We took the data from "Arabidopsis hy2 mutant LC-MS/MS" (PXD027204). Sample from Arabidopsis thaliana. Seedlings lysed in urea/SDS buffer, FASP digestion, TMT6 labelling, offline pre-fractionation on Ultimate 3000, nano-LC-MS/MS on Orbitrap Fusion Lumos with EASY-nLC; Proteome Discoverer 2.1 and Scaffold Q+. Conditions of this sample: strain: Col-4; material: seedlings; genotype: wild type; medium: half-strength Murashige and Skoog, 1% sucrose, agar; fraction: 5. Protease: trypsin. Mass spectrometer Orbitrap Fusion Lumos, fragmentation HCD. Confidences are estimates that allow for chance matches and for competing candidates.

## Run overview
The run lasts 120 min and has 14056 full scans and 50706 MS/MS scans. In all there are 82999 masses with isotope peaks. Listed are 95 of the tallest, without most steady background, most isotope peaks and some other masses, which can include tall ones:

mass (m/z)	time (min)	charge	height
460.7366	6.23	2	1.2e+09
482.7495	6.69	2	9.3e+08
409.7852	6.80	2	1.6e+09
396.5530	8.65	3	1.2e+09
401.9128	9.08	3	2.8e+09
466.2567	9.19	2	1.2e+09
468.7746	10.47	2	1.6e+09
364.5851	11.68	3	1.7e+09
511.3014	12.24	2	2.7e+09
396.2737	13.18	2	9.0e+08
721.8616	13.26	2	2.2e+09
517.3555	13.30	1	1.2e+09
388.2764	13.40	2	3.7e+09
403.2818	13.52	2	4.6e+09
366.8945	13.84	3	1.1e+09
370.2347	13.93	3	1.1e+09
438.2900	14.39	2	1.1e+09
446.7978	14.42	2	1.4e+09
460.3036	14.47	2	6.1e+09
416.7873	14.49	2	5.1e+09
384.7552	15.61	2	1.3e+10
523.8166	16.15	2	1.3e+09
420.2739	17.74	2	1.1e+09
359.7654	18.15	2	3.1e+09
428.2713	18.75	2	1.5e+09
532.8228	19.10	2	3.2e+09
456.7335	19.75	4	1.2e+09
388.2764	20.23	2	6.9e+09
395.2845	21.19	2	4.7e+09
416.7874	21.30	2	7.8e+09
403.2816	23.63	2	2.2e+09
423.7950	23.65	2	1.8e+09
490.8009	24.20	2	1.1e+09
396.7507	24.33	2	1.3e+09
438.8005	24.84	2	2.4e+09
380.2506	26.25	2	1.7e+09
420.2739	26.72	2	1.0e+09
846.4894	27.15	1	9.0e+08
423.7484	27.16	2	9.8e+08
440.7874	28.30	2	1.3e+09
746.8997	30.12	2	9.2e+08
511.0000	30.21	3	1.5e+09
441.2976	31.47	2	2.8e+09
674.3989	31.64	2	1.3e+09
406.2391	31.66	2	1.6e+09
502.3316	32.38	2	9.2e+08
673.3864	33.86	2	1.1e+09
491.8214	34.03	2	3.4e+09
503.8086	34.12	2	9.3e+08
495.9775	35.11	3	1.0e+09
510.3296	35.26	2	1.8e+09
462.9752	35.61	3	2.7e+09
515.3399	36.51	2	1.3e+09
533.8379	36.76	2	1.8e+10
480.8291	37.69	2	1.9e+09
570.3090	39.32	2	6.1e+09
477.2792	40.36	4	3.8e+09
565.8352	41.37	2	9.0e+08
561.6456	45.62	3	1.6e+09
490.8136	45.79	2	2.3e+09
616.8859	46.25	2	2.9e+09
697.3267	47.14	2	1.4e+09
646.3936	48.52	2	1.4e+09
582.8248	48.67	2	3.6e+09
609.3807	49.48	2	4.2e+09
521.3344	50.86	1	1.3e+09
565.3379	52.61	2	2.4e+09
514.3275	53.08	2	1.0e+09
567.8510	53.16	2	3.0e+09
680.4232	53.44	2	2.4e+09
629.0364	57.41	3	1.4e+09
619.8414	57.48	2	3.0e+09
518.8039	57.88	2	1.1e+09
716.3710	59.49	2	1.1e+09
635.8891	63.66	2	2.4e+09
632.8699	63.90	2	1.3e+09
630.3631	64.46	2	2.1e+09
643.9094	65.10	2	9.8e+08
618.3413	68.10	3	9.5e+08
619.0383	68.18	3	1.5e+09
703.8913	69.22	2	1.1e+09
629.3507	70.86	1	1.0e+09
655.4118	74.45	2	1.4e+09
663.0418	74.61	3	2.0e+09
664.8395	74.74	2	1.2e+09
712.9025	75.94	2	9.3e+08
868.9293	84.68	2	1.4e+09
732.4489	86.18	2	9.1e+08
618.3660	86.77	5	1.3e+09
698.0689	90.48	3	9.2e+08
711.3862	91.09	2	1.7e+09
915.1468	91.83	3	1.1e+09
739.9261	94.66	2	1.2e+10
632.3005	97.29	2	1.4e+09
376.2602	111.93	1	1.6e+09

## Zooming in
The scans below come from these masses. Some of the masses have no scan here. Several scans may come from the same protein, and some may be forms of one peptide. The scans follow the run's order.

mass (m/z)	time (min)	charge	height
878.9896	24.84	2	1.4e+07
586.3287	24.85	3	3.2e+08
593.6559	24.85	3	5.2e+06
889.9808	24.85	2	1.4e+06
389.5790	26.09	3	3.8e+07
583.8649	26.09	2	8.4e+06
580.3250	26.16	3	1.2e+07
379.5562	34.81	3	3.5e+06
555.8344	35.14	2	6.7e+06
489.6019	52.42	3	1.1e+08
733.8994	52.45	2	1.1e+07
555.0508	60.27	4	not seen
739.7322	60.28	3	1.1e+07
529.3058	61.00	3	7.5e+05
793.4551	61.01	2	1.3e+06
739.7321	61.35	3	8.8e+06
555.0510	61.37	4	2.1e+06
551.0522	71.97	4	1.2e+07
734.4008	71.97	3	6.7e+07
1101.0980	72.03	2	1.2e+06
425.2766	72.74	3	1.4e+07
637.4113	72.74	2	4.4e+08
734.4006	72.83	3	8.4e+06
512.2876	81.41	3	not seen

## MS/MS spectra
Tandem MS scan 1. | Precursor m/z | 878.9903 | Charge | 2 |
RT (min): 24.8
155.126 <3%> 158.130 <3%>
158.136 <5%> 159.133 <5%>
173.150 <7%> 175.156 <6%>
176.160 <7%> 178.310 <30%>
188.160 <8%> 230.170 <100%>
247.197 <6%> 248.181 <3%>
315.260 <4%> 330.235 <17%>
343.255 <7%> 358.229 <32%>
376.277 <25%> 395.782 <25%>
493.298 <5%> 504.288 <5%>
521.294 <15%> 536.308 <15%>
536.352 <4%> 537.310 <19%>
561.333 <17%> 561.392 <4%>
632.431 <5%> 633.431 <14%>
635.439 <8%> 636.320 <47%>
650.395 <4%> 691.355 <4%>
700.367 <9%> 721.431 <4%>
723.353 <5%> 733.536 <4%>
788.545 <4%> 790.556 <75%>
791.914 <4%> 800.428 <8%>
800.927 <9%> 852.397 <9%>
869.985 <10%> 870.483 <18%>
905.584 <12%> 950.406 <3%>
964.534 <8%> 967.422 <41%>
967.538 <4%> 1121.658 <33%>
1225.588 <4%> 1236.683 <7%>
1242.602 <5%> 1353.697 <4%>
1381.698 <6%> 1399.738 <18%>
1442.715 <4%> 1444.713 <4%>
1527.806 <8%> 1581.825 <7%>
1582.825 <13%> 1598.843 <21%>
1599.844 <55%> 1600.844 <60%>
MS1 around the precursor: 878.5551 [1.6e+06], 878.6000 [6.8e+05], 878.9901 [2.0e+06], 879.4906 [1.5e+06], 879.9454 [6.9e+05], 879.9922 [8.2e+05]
Assigned peaks:
y1 +K[+229.1629]: 376.277
y2 +K[+229.1629]: 733.536
y3 +G: 790.556
y4 +D: 905.584
y6 +SE: 1121.658
y6++: 561.333
y7 +D: 1236.683
y8 +Y: 1399.738
b1 +[+229.1629]-Q: 358.229
b2 +Y: 521.294
b3 +D: 636.320
b4 +S: 723.353
b5 +E: 852.397
b6 +D: 967.422
b8 +GK[+229.1629]: 1381.698
b8++: 691.355
a1: 330.235
a2: 493.298
precursor-H2O++: 869.985
precursor-NH3++: 870.483
whole tag: 230.170
Interpretation: [+229.1629]-QYDSEDGK[+229.1629]K[+229.1629] (prob. 99%)

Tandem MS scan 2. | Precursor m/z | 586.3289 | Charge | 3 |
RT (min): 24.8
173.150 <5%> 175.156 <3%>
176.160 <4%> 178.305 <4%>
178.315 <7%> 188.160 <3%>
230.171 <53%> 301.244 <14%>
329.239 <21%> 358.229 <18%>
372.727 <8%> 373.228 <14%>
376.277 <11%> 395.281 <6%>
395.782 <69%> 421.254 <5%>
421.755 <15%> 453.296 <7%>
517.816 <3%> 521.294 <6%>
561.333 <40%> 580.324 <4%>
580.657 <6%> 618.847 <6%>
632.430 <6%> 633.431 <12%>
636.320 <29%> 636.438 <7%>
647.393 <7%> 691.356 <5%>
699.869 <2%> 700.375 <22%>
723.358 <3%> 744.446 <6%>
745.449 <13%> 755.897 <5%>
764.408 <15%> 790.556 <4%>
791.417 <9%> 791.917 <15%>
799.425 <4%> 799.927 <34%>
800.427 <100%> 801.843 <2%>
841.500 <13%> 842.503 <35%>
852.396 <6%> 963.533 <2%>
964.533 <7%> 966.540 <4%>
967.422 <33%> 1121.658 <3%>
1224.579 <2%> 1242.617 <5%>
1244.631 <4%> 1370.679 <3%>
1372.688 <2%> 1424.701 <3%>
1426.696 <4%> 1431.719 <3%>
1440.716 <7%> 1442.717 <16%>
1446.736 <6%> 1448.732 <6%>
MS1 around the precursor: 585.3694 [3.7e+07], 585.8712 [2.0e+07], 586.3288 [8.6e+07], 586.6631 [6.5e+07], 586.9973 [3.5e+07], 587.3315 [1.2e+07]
Same neutral mass as scan 1, in a different charge state and at about the same time. The peaks in common include scan 1's b4, b5, b6, b8++, y1, y3, y6 and y6++.
Assigned peaks:
y1 +K[+229.1629]: 376.277
y3 +GK[+229.1629]: 790.556
y3++: 395.782
y4++ +D: 453.296
y5++ +E: 517.816
y6 +S: 1121.658
y6++: 561.333
y7++ +D: 618.847
y8++ +Y: 700.375
b1 +[+229.1629]-Q: 358.229
b2 +Y: 521.294
b3 +D: 636.320
b4 +S: 723.358
b5 +E: 852.396
b6 +D: 967.422
b8++ +GK[+229.1629]: 691.356
precursor-H2O+++: 580.324
precursor-NH3+++: 580.657
whole tag: 230.171
Interpretation: [+229.1629]-QYDSEDGK[+229.1629]K[+229.1629] (prob. 99%)

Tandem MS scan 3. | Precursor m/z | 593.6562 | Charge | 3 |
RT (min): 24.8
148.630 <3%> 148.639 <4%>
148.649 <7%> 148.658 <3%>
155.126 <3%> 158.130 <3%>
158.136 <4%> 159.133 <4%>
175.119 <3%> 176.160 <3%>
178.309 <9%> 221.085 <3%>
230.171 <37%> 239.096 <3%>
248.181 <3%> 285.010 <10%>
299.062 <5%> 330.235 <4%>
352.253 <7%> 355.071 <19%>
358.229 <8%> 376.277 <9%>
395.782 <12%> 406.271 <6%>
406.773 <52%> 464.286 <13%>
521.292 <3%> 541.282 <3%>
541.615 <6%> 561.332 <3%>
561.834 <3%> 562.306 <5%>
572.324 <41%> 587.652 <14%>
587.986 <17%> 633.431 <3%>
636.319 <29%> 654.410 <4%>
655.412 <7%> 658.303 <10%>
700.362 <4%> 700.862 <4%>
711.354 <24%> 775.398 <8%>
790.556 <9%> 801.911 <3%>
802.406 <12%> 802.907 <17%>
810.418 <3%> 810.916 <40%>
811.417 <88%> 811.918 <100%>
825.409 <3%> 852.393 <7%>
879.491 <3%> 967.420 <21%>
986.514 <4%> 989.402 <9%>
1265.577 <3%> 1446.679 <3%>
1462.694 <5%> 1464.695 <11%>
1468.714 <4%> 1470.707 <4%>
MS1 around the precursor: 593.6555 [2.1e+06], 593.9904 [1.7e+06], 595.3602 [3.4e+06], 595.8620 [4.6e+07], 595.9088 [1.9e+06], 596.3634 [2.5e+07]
Compared with scan 1, this peptide measures about 21.98 Da heavier. Shared peaks include that scan's b1, b2, b3, b5, y1 and y3. Shifted by that mass, divided by the ion's charge: that scan's b6 to 989.402, y6++ to 572.324.
Assigned peaks:
y1 +K[+229.1629]: 376.277
y3 +GK[+229.1629]: 790.556
y3++: 395.782
y4++ +D[+21.9819]: 464.286
y6++ +SE: 572.324
b1 +[+229.1629]-Q: 358.229
b2 +Y: 521.292
b3 +D: 636.319
b5 +SE: 852.393
b6 +D[+21.9819]: 989.402
a1: 330.235
precursor-H2O+++: 587.652
whole tag: 230.171
precursor-H2O+++ isotope: 587.986
Interpretation: [+229.1629]-QYDSEDGK[+229.1629]K[+229.1629] and a sodium ion in place of a proton (+21.982 Da), position not fixed by the fragments (prob. 90%)

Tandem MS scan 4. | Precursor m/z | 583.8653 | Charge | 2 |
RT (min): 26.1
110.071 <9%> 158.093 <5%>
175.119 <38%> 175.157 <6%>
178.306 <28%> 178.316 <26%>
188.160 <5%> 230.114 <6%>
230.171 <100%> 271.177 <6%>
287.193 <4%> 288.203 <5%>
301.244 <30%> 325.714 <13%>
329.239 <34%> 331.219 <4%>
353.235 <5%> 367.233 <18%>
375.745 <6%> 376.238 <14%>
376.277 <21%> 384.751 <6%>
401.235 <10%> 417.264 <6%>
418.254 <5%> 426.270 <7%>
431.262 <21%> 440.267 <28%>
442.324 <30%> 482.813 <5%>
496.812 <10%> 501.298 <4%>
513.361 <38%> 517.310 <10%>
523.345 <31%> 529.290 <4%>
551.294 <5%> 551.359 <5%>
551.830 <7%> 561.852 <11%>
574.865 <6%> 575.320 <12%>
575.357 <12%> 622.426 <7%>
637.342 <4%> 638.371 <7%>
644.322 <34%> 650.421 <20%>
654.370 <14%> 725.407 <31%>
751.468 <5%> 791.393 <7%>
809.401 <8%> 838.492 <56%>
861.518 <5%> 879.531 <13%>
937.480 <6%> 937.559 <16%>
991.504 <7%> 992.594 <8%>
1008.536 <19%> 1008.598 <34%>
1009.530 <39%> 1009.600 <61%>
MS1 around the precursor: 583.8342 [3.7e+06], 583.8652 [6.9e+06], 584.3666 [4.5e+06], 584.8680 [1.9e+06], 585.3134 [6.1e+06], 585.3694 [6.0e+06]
Assigned peaks:
y1 +R: 175.119
y2 +I: 288.203
y4 +TQ: 517.310
y5 +H: 654.370
y6 +A: 725.407
y7 +L: 838.492
b1 +[+229.1629]-V: 329.239
b2 +L: 442.324
b3 +A: 513.361
b4 +H: 650.421
b4++: 325.714
b5 +T: 751.468
b5++: 376.238
b6 +Q: 879.531
b6++: 440.267
b7++ +I: 496.812
y1-NH3: 158.093
y2-NH3: 271.177
y5-NH3: 637.342
b5-H2O++: 367.233
b6-H2O: 861.518
b6-H2O++: 431.262
a1: 301.244
a4: 622.426
precursor-H2O++: 574.865
precursor-NH3++: 575.357
int. TQ: 230.114
immonium H: 110.071
whole tag: 230.171
Interpretation: [+229.1629]-VLAHTQIR (prob. 99%)

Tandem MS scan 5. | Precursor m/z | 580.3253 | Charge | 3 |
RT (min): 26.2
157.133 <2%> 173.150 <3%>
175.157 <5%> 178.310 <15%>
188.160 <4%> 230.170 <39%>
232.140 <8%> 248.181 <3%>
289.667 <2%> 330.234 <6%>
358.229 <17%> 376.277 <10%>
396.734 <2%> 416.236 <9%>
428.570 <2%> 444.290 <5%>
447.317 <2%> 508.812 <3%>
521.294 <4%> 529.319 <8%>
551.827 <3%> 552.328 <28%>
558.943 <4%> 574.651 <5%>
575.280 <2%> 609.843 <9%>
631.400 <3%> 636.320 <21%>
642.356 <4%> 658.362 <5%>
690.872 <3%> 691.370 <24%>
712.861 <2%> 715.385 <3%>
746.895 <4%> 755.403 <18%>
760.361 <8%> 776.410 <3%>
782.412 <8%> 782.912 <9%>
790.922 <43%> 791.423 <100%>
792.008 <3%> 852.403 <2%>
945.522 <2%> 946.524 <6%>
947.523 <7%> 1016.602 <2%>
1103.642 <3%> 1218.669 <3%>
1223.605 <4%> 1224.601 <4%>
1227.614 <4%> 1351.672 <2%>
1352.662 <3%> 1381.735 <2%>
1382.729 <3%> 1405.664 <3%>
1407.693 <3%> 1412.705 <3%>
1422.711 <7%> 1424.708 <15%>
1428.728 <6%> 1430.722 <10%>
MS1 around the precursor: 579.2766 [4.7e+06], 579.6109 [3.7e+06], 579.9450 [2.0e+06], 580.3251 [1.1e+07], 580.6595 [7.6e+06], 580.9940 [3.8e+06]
Against scan 2, the neutral mass is about 18.01 Da lighter. Shared peaks include that scan's b1, b2, b3, b5 and y1. Shifted by that mass, divided by the ion's charge: that scan's y4++ to 444.290, y5++ to 508.812, y6 to 1103.642, y6++ to 552.328, y7++ to 609.843.
Assigned peaks:
y1 +K[+229.1629]: 376.277
y4++ +D[-18.0106]GK[+229.1629]: 444.290
y5++ +E: 508.812
y6 +S: 1103.642
y6++: 552.328
y7 +D: 1218.669
y7++: 609.843
y8 +Y: 1381.735
y8++: 691.370
b1 +[+229.1629]-Q: 358.229
b2 +Y: 521.294
b3 +D: 636.320
b5 +SE: 852.403
a1: 330.234
precursor-NH3+++: 574.651
whole tag: 230.170
y8 isotope: 1382.729
Interpretation: [+229.1629]-QYDSED[-18.0106]GK[+229.1629]K[+229.1629] (prob. 85%)

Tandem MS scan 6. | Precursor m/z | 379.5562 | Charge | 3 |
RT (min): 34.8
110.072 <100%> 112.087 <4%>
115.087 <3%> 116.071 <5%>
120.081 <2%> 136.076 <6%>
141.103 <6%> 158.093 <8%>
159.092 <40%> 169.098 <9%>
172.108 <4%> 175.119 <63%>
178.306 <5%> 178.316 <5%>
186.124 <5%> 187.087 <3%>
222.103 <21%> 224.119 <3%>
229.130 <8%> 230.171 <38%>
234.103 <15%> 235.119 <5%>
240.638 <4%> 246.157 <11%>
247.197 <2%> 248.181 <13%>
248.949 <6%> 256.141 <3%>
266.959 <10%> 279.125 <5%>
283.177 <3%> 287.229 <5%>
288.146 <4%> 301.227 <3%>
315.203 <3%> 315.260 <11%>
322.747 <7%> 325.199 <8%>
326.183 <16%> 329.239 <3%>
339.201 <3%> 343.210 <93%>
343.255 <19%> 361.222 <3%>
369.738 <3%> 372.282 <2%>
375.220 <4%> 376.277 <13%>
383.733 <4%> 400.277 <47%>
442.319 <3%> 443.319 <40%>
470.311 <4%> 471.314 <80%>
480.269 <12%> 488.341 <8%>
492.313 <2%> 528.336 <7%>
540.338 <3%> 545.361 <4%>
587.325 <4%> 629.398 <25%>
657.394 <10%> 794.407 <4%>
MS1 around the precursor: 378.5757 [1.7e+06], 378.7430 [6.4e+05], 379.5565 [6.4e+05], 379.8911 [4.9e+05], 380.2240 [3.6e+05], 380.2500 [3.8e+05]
Assigned peaks:
y1 +R: 175.119
y2 +A: 246.157
y3 +P: 343.210
y3++: 172.108
y4 +H: 480.269
y4++: 240.638
y7 +GAW: 794.407
b1 +[+229.1629]-I: 343.255
b2 +G: 400.277
b3 +A: 471.314
b4 +W: 657.394
y1-NH3: 158.093
y2-NH3: 229.130
y3-H2O: 325.199
y3-NH3: 326.183
a1: 315.260
a2: 372.282
a3: 443.319
a4: 629.398
int. PA-CO: 141.103
int. PA: 169.098
int. HP: 235.119
immonium H: 110.072
immonium R-NH3: 112.087
immonium W: 159.092
whole tag: 230.171
Interpretation: [+229.1629]-IGAWHPAR (prob. 99%)

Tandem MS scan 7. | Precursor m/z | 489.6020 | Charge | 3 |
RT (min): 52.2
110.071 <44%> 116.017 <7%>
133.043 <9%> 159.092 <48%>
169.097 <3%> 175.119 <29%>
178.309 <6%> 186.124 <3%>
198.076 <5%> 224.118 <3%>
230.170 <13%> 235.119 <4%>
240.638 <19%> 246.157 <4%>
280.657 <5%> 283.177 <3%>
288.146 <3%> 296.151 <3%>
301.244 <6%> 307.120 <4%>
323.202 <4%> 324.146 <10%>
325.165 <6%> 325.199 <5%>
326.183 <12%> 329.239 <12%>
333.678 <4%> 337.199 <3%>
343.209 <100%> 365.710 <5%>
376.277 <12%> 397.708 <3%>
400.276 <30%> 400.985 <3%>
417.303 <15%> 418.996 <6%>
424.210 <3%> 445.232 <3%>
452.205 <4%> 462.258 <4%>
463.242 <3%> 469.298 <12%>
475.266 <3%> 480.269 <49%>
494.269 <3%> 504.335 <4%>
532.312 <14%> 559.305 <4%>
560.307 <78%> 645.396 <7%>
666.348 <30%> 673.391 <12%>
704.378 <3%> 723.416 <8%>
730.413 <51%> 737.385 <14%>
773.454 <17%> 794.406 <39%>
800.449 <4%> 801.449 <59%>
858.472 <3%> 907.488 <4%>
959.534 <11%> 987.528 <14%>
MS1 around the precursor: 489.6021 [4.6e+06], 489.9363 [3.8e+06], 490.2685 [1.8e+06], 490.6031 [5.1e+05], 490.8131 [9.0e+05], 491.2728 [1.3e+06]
Compared with scan 6, this peptide measures about 330.14 Da heavier. The peaks in common include scan 6's y1, y2, y3, y4, y4++ and y7. Moved by the same mass: scan 6's b1 to 673.391 (b4 here), b2 to 730.413 (b5 here), b3 to 801.449 (b6 here), b4 to 987.528 (b7 here).
Assigned peaks:
y1 +R: 175.119
y2 +A: 246.157
y3 +P: 343.209
y4 +H: 480.269
y4++: 240.638
y5 +W: 666.348
y5++: 333.678
y6 +A: 737.385
y7 +G: 794.406
y7++: 397.708
y8 +I: 907.488
b1 +[+229.1629]-V: 329.239
b2 +A: 400.276
b3 +C[+57.0215]: 560.307
b4 +I: 673.391
b5 +G: 730.413
b6 +A: 801.449
b7 +W: 987.528
y3-H2O: 325.199
y3-NH3: 326.183
y4-H2O: 462.258
y4-NH3: 463.242
y5-NH3++: 325.165
a1: 301.244
a3: 532.312
a4: 645.396
a6: 773.454
a7: 959.534
int. PA: 169.097
int. HP: 235.119
int. WH-CO: 296.151
int. WH: 324.146
int. GAWH: 452.205
immonium H: 110.071
immonium C(cam): 133.043
immonium W: 159.092
whole tag: 230.170
Interpretation: [+229.1629]-VAC[+57.0215]IGAWHPAR (prob. 99%)

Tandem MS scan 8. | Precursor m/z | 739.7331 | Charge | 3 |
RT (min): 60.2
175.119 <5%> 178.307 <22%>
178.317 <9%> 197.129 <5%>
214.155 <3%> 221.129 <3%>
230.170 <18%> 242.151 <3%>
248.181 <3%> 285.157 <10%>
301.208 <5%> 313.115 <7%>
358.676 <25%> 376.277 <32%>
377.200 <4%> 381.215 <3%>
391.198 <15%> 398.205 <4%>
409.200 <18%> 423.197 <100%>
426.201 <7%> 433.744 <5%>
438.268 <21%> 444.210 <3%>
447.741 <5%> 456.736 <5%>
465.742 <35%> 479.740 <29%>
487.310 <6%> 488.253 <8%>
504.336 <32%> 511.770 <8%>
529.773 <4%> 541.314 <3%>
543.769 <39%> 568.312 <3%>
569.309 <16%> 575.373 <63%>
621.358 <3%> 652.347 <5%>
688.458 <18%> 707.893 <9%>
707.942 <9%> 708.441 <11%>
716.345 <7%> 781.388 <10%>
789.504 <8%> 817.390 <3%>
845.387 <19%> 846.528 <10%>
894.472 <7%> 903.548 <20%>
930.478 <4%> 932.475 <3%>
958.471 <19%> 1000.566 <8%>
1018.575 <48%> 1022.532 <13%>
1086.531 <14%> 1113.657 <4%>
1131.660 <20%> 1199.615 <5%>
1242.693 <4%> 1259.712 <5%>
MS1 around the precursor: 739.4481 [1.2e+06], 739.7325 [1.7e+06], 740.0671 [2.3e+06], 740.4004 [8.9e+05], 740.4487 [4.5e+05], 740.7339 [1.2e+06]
Assigned peaks:
y1 +K[+229.1629]: 376.277
y2 +Q: 504.336
y3 +A: 575.373
y4 +I: 688.458
y5 +T: 789.504
y6 +G: 846.528
y7 +G: 903.548
y8 +N[+0.9840]: 1018.575
y9 +I: 1131.660
y10 +Q: 1259.712
b1 +[+229.1629]-A: 301.208
b2 +H: 438.268
b3 +M: 569.309
b3++: 285.157
b4 +M[+15.9949]: 716.345
b4++: 358.676
b5 +E: 845.387
b5++: 423.197
b6 +I: 958.471
b6++: 479.740
b7 +Q: 1086.531
b7++: 543.769
b8 +I: 1199.615
y2-NH3: 487.310
y8-H2O: 1000.566
y9-H2O: 1113.657
y10-NH3: 1242.693
y10-H2O++: 621.358
b4-CH4SO: 652.347
b5-CH4SO: 781.388
b6-CH4SO: 894.472
b7-CH4SO: 1022.532
a3: 541.314
a5: 817.390
a6: 930.478
int. IQ-CO: 214.155
int. IQ: 242.151
whole tag: 230.170
Interpretation: [+229.1629]-AHMM[+15.9949]EIQIN[+0.9840]GGTIAQK[+229.1629] (prob. 99%)

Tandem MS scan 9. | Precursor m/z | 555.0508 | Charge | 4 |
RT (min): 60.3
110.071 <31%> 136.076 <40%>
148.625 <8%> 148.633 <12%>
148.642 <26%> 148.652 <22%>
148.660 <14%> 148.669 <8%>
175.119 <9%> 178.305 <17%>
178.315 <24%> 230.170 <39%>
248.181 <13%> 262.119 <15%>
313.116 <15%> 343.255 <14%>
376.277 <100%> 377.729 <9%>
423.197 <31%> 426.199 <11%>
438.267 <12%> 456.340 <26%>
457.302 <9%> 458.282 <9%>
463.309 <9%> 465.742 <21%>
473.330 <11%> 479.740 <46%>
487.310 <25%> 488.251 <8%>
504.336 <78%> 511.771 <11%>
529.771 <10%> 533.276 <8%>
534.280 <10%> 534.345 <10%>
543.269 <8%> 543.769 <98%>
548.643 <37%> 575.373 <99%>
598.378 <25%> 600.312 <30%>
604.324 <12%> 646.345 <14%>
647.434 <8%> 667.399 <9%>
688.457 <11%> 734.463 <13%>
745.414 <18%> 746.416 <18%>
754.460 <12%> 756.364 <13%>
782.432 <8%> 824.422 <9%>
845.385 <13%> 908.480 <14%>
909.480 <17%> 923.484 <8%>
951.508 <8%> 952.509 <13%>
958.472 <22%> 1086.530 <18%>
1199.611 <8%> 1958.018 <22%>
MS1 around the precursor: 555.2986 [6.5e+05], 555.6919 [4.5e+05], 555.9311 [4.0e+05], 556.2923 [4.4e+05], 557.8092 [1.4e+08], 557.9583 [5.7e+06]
The same neutral mass as scan 8, at another charge and at about the same time. A modification may sit on another residue here, which would move the fragments between the two sites. Recurring here: that scan's b6++, b7, b7++, b8, y1, y2, y3 and y4.
Assigned peaks:
y1 +K[+229.1629]: 376.277
y2 +Q: 504.336
y3 +A: 575.373
y4 +I: 688.457
b2 +[+229.1629]-AH: 438.267
b5 +M[+15.9949]ME: 845.385
b5++: 423.197
b6 +I: 958.472
b6++: 479.740
b7 +Q: 1086.530
b7++: 543.769
b8 +I: 1199.611
b8++: 600.312
y2-NH3: 487.310
b12-H2O++: 756.364
immonium H: 110.071
whole tag: 230.170
Interpretation: [+229.1629]-AHM[+15.9949]MEIQIN[+0.9840]GGTIAQK[+229.1629] (prob. 60%); else [+229.1629]-AHMM[+15.9949]EIQIN[+0.9840]GGTIAQK[+229.1629] (prob. 35%)
Positional isomers that this scan does not fully resolve.

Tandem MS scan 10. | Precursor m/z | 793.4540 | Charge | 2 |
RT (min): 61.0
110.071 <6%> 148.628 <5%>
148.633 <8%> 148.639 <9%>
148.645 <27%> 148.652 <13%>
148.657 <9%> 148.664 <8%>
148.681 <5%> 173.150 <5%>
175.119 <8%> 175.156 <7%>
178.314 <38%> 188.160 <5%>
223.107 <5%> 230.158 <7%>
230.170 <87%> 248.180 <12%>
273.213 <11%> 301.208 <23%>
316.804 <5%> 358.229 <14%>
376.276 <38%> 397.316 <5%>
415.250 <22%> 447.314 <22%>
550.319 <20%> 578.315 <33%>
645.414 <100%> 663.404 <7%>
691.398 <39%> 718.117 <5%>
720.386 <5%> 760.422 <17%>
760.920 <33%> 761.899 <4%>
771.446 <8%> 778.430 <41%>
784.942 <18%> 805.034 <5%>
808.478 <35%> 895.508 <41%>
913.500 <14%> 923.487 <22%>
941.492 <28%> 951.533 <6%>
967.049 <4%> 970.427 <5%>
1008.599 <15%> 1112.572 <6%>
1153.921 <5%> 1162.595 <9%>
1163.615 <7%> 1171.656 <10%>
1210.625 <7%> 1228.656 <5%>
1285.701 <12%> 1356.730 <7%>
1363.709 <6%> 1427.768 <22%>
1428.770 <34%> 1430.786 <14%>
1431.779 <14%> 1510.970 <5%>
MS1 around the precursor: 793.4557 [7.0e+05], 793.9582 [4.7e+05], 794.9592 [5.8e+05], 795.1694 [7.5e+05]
Assigned peaks:
y1 +K[+229.1629]: 376.276
y2 +A: 447.314
y4 +PT: 645.414
y5 +Y: 808.478
y6 +S: 895.508
y7 +L: 1008.599
y8 +Y: 1171.656
y9 +N: 1285.701
b1 +[+229.1629]-A: 301.208
b2 +N: 415.250
b3 +Y: 578.315
b4 +L: 691.398
b5 +S: 778.430
b6 +Y: 941.492
b9 +PTA: 1210.625
b5-H2O: 760.422
b6-H2O: 923.487
a1: 273.213
a3: 550.319
a4: 663.404
a6: 913.500
precursor-NH3++: 784.942
whole tag: 230.170
Interpretation: [+229.1629]-ANYLSYPTAK[+229.1629] (prob. 99%)

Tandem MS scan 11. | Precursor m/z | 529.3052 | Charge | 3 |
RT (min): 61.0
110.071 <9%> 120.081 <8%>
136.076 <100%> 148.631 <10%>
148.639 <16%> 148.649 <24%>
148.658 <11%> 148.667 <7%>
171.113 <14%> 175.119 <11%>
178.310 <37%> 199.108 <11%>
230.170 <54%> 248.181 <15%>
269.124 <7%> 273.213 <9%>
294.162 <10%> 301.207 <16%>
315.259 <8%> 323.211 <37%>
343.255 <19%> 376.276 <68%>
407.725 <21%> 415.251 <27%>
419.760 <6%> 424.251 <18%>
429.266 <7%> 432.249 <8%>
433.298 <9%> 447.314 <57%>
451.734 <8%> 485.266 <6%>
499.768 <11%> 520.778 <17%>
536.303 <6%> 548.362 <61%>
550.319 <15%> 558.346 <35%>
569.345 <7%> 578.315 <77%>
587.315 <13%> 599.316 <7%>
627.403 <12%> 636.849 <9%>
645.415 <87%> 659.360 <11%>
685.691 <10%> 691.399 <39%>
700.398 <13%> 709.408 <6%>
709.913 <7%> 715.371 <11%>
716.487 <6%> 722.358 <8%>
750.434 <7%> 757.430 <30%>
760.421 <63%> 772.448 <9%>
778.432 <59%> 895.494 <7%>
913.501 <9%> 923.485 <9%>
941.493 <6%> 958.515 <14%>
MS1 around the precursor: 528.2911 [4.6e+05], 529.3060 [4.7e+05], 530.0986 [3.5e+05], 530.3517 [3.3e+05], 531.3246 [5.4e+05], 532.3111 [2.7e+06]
Same neutral mass as scan 10, at another charge and at about the same time. The peaks in common include scan 10's b2, b3, b4, b5, b6, y1, y2 and y4.
Assigned peaks:
y1 +K[+229.1629]: 376.276
y2 +A: 447.314
y3 +T: 548.362
y4 +P: 645.415
y4++: 323.211
b1 +[+229.1629]-A: 301.207
b2 +N: 415.251
b3 +Y: 578.315
b4 +L: 691.399
b5 +S: 778.432
b6 +Y: 941.493
y4-H2O: 627.403
b5-H2O: 760.421
b6-H2O: 923.485
a1: 273.213
a3: 550.319
a5: 750.434
a6: 913.501
int. PT-CO: 171.113
int. PT: 199.108
immonium Y: 136.076
whole tag: 230.170
Interpretation: [+229.1629]-ANYLSYPTAK[+229.1629] (prob. 99%)

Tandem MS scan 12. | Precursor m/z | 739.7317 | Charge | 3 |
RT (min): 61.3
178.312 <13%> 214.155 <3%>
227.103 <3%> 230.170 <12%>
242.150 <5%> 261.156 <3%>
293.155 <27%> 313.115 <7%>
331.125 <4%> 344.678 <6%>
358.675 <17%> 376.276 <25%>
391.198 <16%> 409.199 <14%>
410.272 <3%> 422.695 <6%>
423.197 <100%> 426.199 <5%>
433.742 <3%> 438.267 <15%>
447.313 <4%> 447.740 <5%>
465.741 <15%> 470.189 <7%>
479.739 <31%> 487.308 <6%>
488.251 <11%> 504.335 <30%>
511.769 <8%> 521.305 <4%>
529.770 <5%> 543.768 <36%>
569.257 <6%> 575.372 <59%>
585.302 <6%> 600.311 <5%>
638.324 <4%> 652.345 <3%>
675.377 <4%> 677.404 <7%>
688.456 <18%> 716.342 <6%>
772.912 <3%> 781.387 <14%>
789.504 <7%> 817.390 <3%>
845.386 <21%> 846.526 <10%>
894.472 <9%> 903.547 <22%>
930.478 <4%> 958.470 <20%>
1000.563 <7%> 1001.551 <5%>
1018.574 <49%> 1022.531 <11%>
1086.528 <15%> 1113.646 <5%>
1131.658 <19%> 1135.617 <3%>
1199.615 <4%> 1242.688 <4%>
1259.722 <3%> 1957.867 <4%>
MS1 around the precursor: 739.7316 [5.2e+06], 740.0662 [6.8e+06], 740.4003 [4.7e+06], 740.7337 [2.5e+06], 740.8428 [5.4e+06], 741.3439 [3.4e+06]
The same precursor as scan 8. A modification may sit on another residue here, which would move the fragments between the two sites. The peaks in common include that scan's y3, y4, y5, y6, y7, y8, y9 and y10.
Assigned peaks:
y1 +K[+229.1629]: 376.276
y2 +Q: 504.335
y3 +A: 575.372
y4 +I: 688.456
y5 +T: 789.504
y6 +G: 846.526
y7 +G: 903.547
y8 +N[+0.9840]: 1018.574
y9 +I: 1131.658
y10 +Q: 1259.722
b2 +[+229.1629]-AH: 438.267
b3 +M[+15.9949]: 585.302
b3++: 293.155
b4 +M: 716.342
b4++: 358.675
b5 +E: 845.386
b5++: 423.197
b6 +I: 958.470
b6++: 479.739
b7 +Q: 1086.528
b7++: 543.768
b8 +I: 1199.615
b8++: 600.311
y2-NH3: 487.308
y8-H2O: 1000.563
y8-NH3: 1001.551
y9-H2O: 1113.646
y10-NH3: 1242.688
b3-CH4SO: 521.305
b4-CH4SO: 652.345
b5-CH4SO: 781.387
b6-CH4SO: 894.472
b7-CH4SO: 1022.531
b8-CH4SO: 1135.617
a2: 410.272
a5: 817.390
a6: 930.478
int. IQ-CO: 214.155
int. IQ: 242.150
int. N[+0.9840]GGT: 331.125
whole tag: 230.170
Interpretation: [+229.1629]-AHM[+15.9949]MEIQIN[+0.9840]GGTIAQK[+229.1629] (prob. 99%)

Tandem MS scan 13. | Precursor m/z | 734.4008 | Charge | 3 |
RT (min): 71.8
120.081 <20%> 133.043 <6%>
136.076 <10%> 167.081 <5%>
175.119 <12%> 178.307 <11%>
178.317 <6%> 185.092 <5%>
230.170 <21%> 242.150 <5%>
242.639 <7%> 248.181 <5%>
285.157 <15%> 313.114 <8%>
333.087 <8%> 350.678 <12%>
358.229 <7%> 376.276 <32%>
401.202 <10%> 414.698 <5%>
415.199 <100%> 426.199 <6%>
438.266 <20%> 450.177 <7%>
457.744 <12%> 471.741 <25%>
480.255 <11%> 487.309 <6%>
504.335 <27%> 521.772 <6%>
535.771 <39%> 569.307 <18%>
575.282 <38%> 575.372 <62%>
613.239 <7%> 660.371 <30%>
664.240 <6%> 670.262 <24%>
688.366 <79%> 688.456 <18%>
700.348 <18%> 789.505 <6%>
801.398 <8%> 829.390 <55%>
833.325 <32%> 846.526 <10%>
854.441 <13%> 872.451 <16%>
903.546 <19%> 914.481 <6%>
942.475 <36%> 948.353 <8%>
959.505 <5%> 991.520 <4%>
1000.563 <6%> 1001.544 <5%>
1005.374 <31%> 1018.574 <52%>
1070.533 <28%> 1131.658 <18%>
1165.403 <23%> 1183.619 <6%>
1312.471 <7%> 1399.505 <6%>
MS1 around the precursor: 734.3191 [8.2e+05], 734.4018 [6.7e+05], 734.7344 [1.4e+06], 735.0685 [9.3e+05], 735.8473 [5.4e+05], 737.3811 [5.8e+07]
Compared with scan 12, the neutral mass is about 15.99 Da lighter. Shared peaks include scan 12's y2, y3, y4, y5, y6, y7, y8 and y9. Shifted by that mass, divided by the ion's charge: that scan's b3 to 569.307, b3++ to 285.157, b4 to 700.348, b4++ to 350.678, b5 to 829.390.
Assigned peaks:
y1 +K[+229.1629]: 376.276
y2 +Q: 504.335
y3 +A: 575.372
y4 +I: 688.456
y5 +T: 789.505
y6 +G: 846.526
y7 +G: 903.546
y8 +N[+0.9840]: 1018.574
y9 +I: 1131.658
b2 +[+229.1629]-AH: 438.266
b3 +M: 569.307
b3++: 285.157
b4 +M: 700.348
b4++: 350.678
b5 +E: 829.390
b5++: 415.199
b6 +I: 942.475
b6++: 471.741
b7 +Q: 1070.533
b7++: 535.771
b8 +I: 1183.619
y2-NH3: 487.309
y8-H2O: 1000.563
y8-NH3: 1001.544
a5: 801.398
a6: 914.481
int. IQ: 242.150
whole tag: 230.170
Interpretation: [+229.1629]-AHMMEIQIN[+0.9840]GGTIAQK[+229.1629] (prob. 99%)

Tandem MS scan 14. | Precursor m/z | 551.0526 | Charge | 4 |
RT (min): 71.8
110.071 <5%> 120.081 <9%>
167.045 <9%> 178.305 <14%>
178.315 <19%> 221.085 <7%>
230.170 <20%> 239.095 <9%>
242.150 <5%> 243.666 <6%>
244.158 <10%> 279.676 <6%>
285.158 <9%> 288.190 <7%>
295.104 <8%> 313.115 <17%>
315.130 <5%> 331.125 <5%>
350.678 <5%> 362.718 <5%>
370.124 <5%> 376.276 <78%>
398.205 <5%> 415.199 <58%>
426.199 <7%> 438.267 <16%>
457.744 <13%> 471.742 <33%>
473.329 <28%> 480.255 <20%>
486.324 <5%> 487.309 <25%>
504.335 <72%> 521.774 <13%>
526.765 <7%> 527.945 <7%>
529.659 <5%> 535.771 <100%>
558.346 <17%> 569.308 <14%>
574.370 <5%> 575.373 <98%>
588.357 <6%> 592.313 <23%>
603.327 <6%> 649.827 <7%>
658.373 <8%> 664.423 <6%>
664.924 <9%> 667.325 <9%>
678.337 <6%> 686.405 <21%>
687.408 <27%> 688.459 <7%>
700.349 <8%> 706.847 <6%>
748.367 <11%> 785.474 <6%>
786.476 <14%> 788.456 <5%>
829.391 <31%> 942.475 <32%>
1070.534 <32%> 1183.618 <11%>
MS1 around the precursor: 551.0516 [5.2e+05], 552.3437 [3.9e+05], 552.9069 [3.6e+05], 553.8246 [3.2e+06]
The same neutral mass as scan 13, in a different charge state and at about the same time. The peaks in common include that scan's b6++, b7, b7++, b8, y1, y2, y3 and y4.
Assigned peaks:
y1 +K[+229.1629]: 376.276
y2 +Q: 504.335
y3 +A: 575.373
y3++: 288.190
y4 +I: 688.459
b2 +[+229.1629]-AH: 438.267
b3 +M: 569.308
b3++: 285.158
b4 +M: 700.349
b4++: 350.678
b5 +E: 829.391
b5++: 415.199
b6 +I: 942.475
b6++: 471.742
b7 +Q: 1070.534
b7++: 535.771
b8 +I: 1183.618
b8++: 592.313
b9++ +N[+0.9840]: 649.827
b10++ +G: 678.337
b11++ +G: 706.847
y2-H2O: 486.324
y2-NH3: 487.309
y2-NH3++: 244.158
y3-NH3: 558.346
y3-NH3++: 279.676
b7-H2O++: 526.765
b12-H2O++: 748.367
int. IQ: 242.150
int. N[+0.9840]GGT: 331.125
immonium H: 110.071
whole tag: 230.170
Interpretation: [+229.1629]-AHMMEIQIN[+0.9840]GGTIAQK[+229.1629] (prob. 98%)

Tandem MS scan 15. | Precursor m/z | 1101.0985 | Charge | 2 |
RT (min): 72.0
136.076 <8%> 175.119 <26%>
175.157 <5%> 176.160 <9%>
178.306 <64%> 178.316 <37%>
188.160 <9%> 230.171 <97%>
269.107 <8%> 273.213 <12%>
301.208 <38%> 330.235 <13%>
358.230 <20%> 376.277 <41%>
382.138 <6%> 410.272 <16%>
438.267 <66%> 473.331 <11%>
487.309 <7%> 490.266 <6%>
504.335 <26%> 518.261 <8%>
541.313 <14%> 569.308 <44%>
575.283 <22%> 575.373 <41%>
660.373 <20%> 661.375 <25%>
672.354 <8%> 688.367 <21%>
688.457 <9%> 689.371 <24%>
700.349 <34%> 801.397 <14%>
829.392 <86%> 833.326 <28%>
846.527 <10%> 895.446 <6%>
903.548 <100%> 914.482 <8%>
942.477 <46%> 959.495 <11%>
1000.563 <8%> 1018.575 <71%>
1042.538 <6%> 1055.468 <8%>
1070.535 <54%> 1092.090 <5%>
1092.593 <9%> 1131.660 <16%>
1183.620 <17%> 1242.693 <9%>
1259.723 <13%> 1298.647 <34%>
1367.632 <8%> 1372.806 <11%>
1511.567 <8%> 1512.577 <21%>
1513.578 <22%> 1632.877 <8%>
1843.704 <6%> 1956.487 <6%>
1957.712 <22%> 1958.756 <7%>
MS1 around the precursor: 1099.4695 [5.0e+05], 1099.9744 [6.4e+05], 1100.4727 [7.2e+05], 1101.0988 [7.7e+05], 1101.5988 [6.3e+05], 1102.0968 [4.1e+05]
Same neutral mass as scan 14, in a different charge state and at about the same time. Recurring here: scan 14's b5, b6, b7, b8, y1, y2, y3 and y4.
Assigned peaks:
y1 +K[+229.1629]: 376.277
y2 +Q: 504.335
y3 +A: 575.373
y4 +I: 688.457
y6 +GT: 846.527
y7 +G: 903.548
y8 +N[+0.9840]: 1018.575
y9 +I: 1131.660
y10 +Q: 1259.723
y11 +I: 1372.806
y13 +ME: 1632.877
b1 +[+229.1629]-A: 301.208
b2 +H: 438.267
b3 +M: 569.308
b4 +M: 700.349
b5 +E: 829.392
b6 +I: 942.477
b7 +Q: 1070.535
b8 +I: 1183.620
b9 +N[+0.9840]: 1298.647
y2-NH3: 487.309
y8-H2O: 1000.563
y10-NH3: 1242.693
a1: 273.213
a2: 410.272
a3: 541.313
a4: 672.354
a5: 801.397
a6: 914.482
a7: 1042.538
precursor-H2O++: 1092.090
precursor-NH3++: 1092.593
int. HM: 269.107
whole tag: 230.171
Interpretation: [+229.1629]-AHMMEIQIN[+0.9840]GGTIAQK[+229.1629] (prob. 99%)

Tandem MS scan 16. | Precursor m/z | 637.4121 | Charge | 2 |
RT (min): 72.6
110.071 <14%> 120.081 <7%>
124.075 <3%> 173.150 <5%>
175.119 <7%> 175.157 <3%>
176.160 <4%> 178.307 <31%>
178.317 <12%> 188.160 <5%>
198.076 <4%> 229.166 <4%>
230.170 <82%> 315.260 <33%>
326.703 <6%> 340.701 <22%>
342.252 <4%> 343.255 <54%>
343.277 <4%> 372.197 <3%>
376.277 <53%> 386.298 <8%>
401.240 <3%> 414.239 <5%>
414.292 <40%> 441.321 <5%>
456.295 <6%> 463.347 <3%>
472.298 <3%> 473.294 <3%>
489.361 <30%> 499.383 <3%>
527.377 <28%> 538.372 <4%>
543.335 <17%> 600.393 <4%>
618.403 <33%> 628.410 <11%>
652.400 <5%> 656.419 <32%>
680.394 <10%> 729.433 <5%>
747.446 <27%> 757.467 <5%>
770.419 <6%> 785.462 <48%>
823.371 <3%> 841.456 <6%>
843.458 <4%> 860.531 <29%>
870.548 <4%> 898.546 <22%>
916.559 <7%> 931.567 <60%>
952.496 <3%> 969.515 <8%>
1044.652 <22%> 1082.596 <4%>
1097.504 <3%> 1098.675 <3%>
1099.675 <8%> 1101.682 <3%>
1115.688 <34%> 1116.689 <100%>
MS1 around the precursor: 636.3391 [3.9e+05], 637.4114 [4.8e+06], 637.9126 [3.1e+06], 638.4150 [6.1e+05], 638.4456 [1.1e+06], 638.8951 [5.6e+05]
Assigned peaks:
y1 +K[+229.1629]: 376.277
y2 +I: 489.361
y3 +E: 618.403
y4 +E: 747.446
y5 +L: 860.531
y6 +A: 931.567
b1 +[+229.1629]-L: 343.255
b2 +A: 414.292
b3 +L: 527.377
b4 +E: 656.419
b5 +E: 785.462
b6 +I: 898.546
y3-H2O: 600.393
y4-H2O: 729.433
a1: 315.260
a2: 386.298
a3: 499.383
a5: 757.467
a6: 870.548
precursor-H2O++: 628.410
whole tag: 230.170
Interpretation: [+229.1629]-LALEEIK[+229.1629] (prob. 99%)

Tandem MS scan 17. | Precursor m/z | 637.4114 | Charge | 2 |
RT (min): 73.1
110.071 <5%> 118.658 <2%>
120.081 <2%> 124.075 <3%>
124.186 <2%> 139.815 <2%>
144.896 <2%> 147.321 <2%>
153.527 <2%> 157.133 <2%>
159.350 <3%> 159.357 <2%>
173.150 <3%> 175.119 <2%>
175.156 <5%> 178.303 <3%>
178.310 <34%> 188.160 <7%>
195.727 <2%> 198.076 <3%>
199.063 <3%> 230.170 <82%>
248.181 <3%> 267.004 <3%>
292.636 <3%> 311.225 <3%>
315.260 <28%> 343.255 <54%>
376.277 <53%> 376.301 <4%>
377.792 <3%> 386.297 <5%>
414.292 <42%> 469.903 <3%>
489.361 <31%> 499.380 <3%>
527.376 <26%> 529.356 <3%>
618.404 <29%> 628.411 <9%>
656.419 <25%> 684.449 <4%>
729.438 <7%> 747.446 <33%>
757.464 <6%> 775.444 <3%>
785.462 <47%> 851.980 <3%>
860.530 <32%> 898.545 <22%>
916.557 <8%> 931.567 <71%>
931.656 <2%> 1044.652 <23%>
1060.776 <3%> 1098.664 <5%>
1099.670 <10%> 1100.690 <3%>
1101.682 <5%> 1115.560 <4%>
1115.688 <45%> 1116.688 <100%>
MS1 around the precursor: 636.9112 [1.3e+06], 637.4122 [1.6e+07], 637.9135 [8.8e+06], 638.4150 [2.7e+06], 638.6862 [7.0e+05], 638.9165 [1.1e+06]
Same precursor as scan 16. Shared peaks include that scan's b5, b6, y1, y2, y3, y4, y5 and y6.
Assigned peaks:
y1 +K[+229.1629]: 376.277
y2 +I: 489.361
y3 +E: 618.404
y4 +E: 747.446
y5 +L: 860.530
y6 +A: 931.567
b1 +[+229.1629]-L: 343.255
b2 +A: 414.292
b3 +L: 527.376
b4 +E: 656.419
b5 +E: 785.462
b6 +I: 898.545
y4-H2O: 729.438
a1: 315.260
a2: 386.297
a3: 499.380
a5: 757.464
precursor-H2O++: 628.411
whole tag: 230.170
Interpretation: [+229.1629]-LALEEIK[+229.1629] (prob. 99%)

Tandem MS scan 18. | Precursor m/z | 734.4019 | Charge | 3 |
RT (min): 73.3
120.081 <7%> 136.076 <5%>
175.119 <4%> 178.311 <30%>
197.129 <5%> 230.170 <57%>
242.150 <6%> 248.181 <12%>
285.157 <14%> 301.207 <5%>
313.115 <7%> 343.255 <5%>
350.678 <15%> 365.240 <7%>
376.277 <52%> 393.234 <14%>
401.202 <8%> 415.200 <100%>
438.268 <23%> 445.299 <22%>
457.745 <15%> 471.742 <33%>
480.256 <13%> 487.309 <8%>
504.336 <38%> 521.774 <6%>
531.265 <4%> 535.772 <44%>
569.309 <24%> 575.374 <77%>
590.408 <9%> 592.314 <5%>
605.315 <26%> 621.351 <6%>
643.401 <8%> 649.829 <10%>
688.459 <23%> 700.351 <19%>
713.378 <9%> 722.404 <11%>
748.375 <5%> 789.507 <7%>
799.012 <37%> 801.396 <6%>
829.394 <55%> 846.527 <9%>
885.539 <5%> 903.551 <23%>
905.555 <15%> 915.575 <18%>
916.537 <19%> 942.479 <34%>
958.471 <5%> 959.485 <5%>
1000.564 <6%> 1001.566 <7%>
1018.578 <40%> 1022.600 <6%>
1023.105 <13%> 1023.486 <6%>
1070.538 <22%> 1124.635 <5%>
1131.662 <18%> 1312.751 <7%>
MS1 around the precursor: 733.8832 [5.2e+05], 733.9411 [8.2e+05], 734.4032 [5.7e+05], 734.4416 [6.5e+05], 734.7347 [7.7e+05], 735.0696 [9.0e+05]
Same neutral mass as scan 15, in a different charge state. The peaks in common include that scan's y1, y2, y3, y4, y6, y7, y8 and y9.
Assigned peaks:
y1 +K[+229.1629]: 376.277
y2 +Q: 504.336
y3 +A: 575.374
y4 +I: 688.459
y5 +T: 789.507
y6 +G: 846.527
y7 +G: 903.551
y8 +N[+0.9840]: 1018.578
y9 +I: 1131.662
b1 +[+229.1629]-A: 301.207
b2 +H: 438.268
b3 +M: 569.309
b3++: 285.157
b4 +M: 700.351
b4++: 350.678
b5 +E: 829.394
b5++: 415.200
b6 +I: 942.479
b6++: 471.742
b7 +Q: 1070.538
b7++: 535.772
b8++ +I: 592.314
b9++ +N[+0.9840]: 649.829
y2-NH3: 487.309
y7-H2O: 885.539
y8-H2O: 1000.564
b12-H2O++: 748.375
a5: 801.396
int. IQ: 242.150
whole tag: 230.170
y8-H2O isotope: 1001.566
Interpretation: [+229.1629]-AHMMEIQIN[+0.9840]GGTIAQK[+229.1629] (prob. 99%)

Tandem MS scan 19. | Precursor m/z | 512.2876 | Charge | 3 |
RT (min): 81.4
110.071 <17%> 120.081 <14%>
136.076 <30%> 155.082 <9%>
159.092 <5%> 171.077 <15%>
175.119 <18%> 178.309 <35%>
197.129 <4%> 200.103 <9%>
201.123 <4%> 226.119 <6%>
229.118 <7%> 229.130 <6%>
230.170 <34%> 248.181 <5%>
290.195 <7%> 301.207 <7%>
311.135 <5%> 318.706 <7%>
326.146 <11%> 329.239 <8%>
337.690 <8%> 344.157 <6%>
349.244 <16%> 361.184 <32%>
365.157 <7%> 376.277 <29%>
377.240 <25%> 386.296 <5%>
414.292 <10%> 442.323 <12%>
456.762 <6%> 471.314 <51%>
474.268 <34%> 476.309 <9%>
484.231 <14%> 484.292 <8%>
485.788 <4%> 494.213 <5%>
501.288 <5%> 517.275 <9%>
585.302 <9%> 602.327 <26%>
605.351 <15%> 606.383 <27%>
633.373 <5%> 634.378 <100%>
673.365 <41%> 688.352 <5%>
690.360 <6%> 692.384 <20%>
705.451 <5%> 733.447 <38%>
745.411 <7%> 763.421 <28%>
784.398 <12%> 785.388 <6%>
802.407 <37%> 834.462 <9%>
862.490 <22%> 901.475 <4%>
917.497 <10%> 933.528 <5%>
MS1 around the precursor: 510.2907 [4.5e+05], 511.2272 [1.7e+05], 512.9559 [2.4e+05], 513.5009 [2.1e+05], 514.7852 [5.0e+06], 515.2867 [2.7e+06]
Assigned peaks:
y1 +R: 175.119
y3 +GE: 361.184
y4 +L: 474.268
y5 +Q: 602.327
y6 +A: 673.365
y7 +E: 802.407
y8 +V: 901.475
b1 +[+229.1629]-A: 301.207
b2 +I: 414.292
b3 +G: 471.314
b4 +Y: 634.378
b5 +V: 733.447
b6 +E: 862.490
b7 +A: 933.528
y3-NH3: 344.157
y5-NH3: 585.302
y7-H2O: 784.398
y7-NH3: 785.388
a2: 386.296
a4: 606.383
a5: 705.451
int. AQ: 200.103
int. VE-CO: 201.123
int. VE: 229.118
immonium Y: 136.076
whole tag: 230.170
Interpretation: [+229.1629]-AIGYVEAQLGER (prob. 99%)

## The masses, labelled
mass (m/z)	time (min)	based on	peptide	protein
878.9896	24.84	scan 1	[+229.1629]-QYDSEDGK[+229.1629]K[+229.1629]	ARP1
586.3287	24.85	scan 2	[+229.1629]-QYDSEDGK[+229.1629]K[+229.1629]	ARP1
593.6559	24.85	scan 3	[+229.1629]-QYDSEDGK[+229.1629]K[+229.1629] + a sodium ion in place of a proton (+21.982 Da) (site open)	ARP1
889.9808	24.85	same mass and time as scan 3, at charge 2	[+229.1629]-QYDSEDGK[+229.1629]K[+229.1629] + a sodium ion in place of a proton (+21.982 Da) (site open)	ARP1
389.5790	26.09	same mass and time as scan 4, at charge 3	[+229.1629]-VLAHTQIR	ARP1 (or a close relative)
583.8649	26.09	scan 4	[+229.1629]-VLAHTQIR	ARP1 (or a close relative)
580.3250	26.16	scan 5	[+229.1629]-QYDSED[-18.0106]GK[+229.1629]K[+229.1629]	ARP1
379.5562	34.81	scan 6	[+229.1629]-IGAWHPAR	ARP1 (or a close relative)
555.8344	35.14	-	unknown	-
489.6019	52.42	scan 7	[+229.1629]-VAC[+57.0215]IGAWHPAR	ARP1 (or a close relative)
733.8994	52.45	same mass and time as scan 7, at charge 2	[+229.1629]-VAC[+57.0215]IGAWHPAR	ARP1 (or a close relative)
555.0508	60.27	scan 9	[+229.1629]-AHM[+15.9949]MEIQIN[+0.9840]GGTIAQK[+229.1629] (site uncertain)	ARP1
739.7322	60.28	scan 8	[+229.1629]-AHMM[+15.9949]EIQIN[+0.9840]GGTIAQK[+229.1629]	ARP1
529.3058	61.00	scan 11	[+229.1629]-ANYLSYPTAK[+229.1629]	RLT2
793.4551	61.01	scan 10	[+229.1629]-ANYLSYPTAK[+229.1629]	RLT2
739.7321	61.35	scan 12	[+229.1629]-AHM[+15.9949]MEIQIN[+0.9840]GGTIAQK[+229.1629]	ARP1
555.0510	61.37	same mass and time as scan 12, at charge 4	[+229.1629]-AHM[+15.9949]MEIQIN[+0.9840]GGTIAQK[+229.1629]	ARP1
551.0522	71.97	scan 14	[+229.1629]-AHMMEIQIN[+0.9840]GGTIAQK[+229.1629]	ARP1
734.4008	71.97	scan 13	[+229.1629]-AHMMEIQIN[+0.9840]GGTIAQK[+229.1629]	ARP1
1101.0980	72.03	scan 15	[+229.1629]-AHMMEIQIN[+0.9840]GGTIAQK[+229.1629]	ARP1
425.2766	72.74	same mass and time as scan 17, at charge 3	[+229.1629]-LALEEIK[+229.1629]	ARP1
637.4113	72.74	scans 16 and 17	[+229.1629]-LALEEIK[+229.1629]	ARP1
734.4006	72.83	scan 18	[+229.1629]-AHMMEIQIN[+0.9840]GGTIAQK[+229.1629]	ARP1
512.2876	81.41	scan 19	[+229.1629]-AIGYVEAQLGER	RLT2

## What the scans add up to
- Scans 1, 2, 3, 4, 5, 6, 7, 8, 9, 12, 13, 14, 15, 16, 17 and 18: 6 peptides of Large ribosomal subunit protein uL3z (ARP1, P17094). These scans cover residues 136-144, 162-169, 179-194, 252-262 and 353-359 of its 389 residues. 3 of the peptides could also come from a close relative.
- Scans 10, 11 and 19: 2 peptides of Homeobox-DDT domain protein RLT2 (RLT2, Q9FFH1). These scans cover residues 140-151 and 972-981 of its 1694 residues.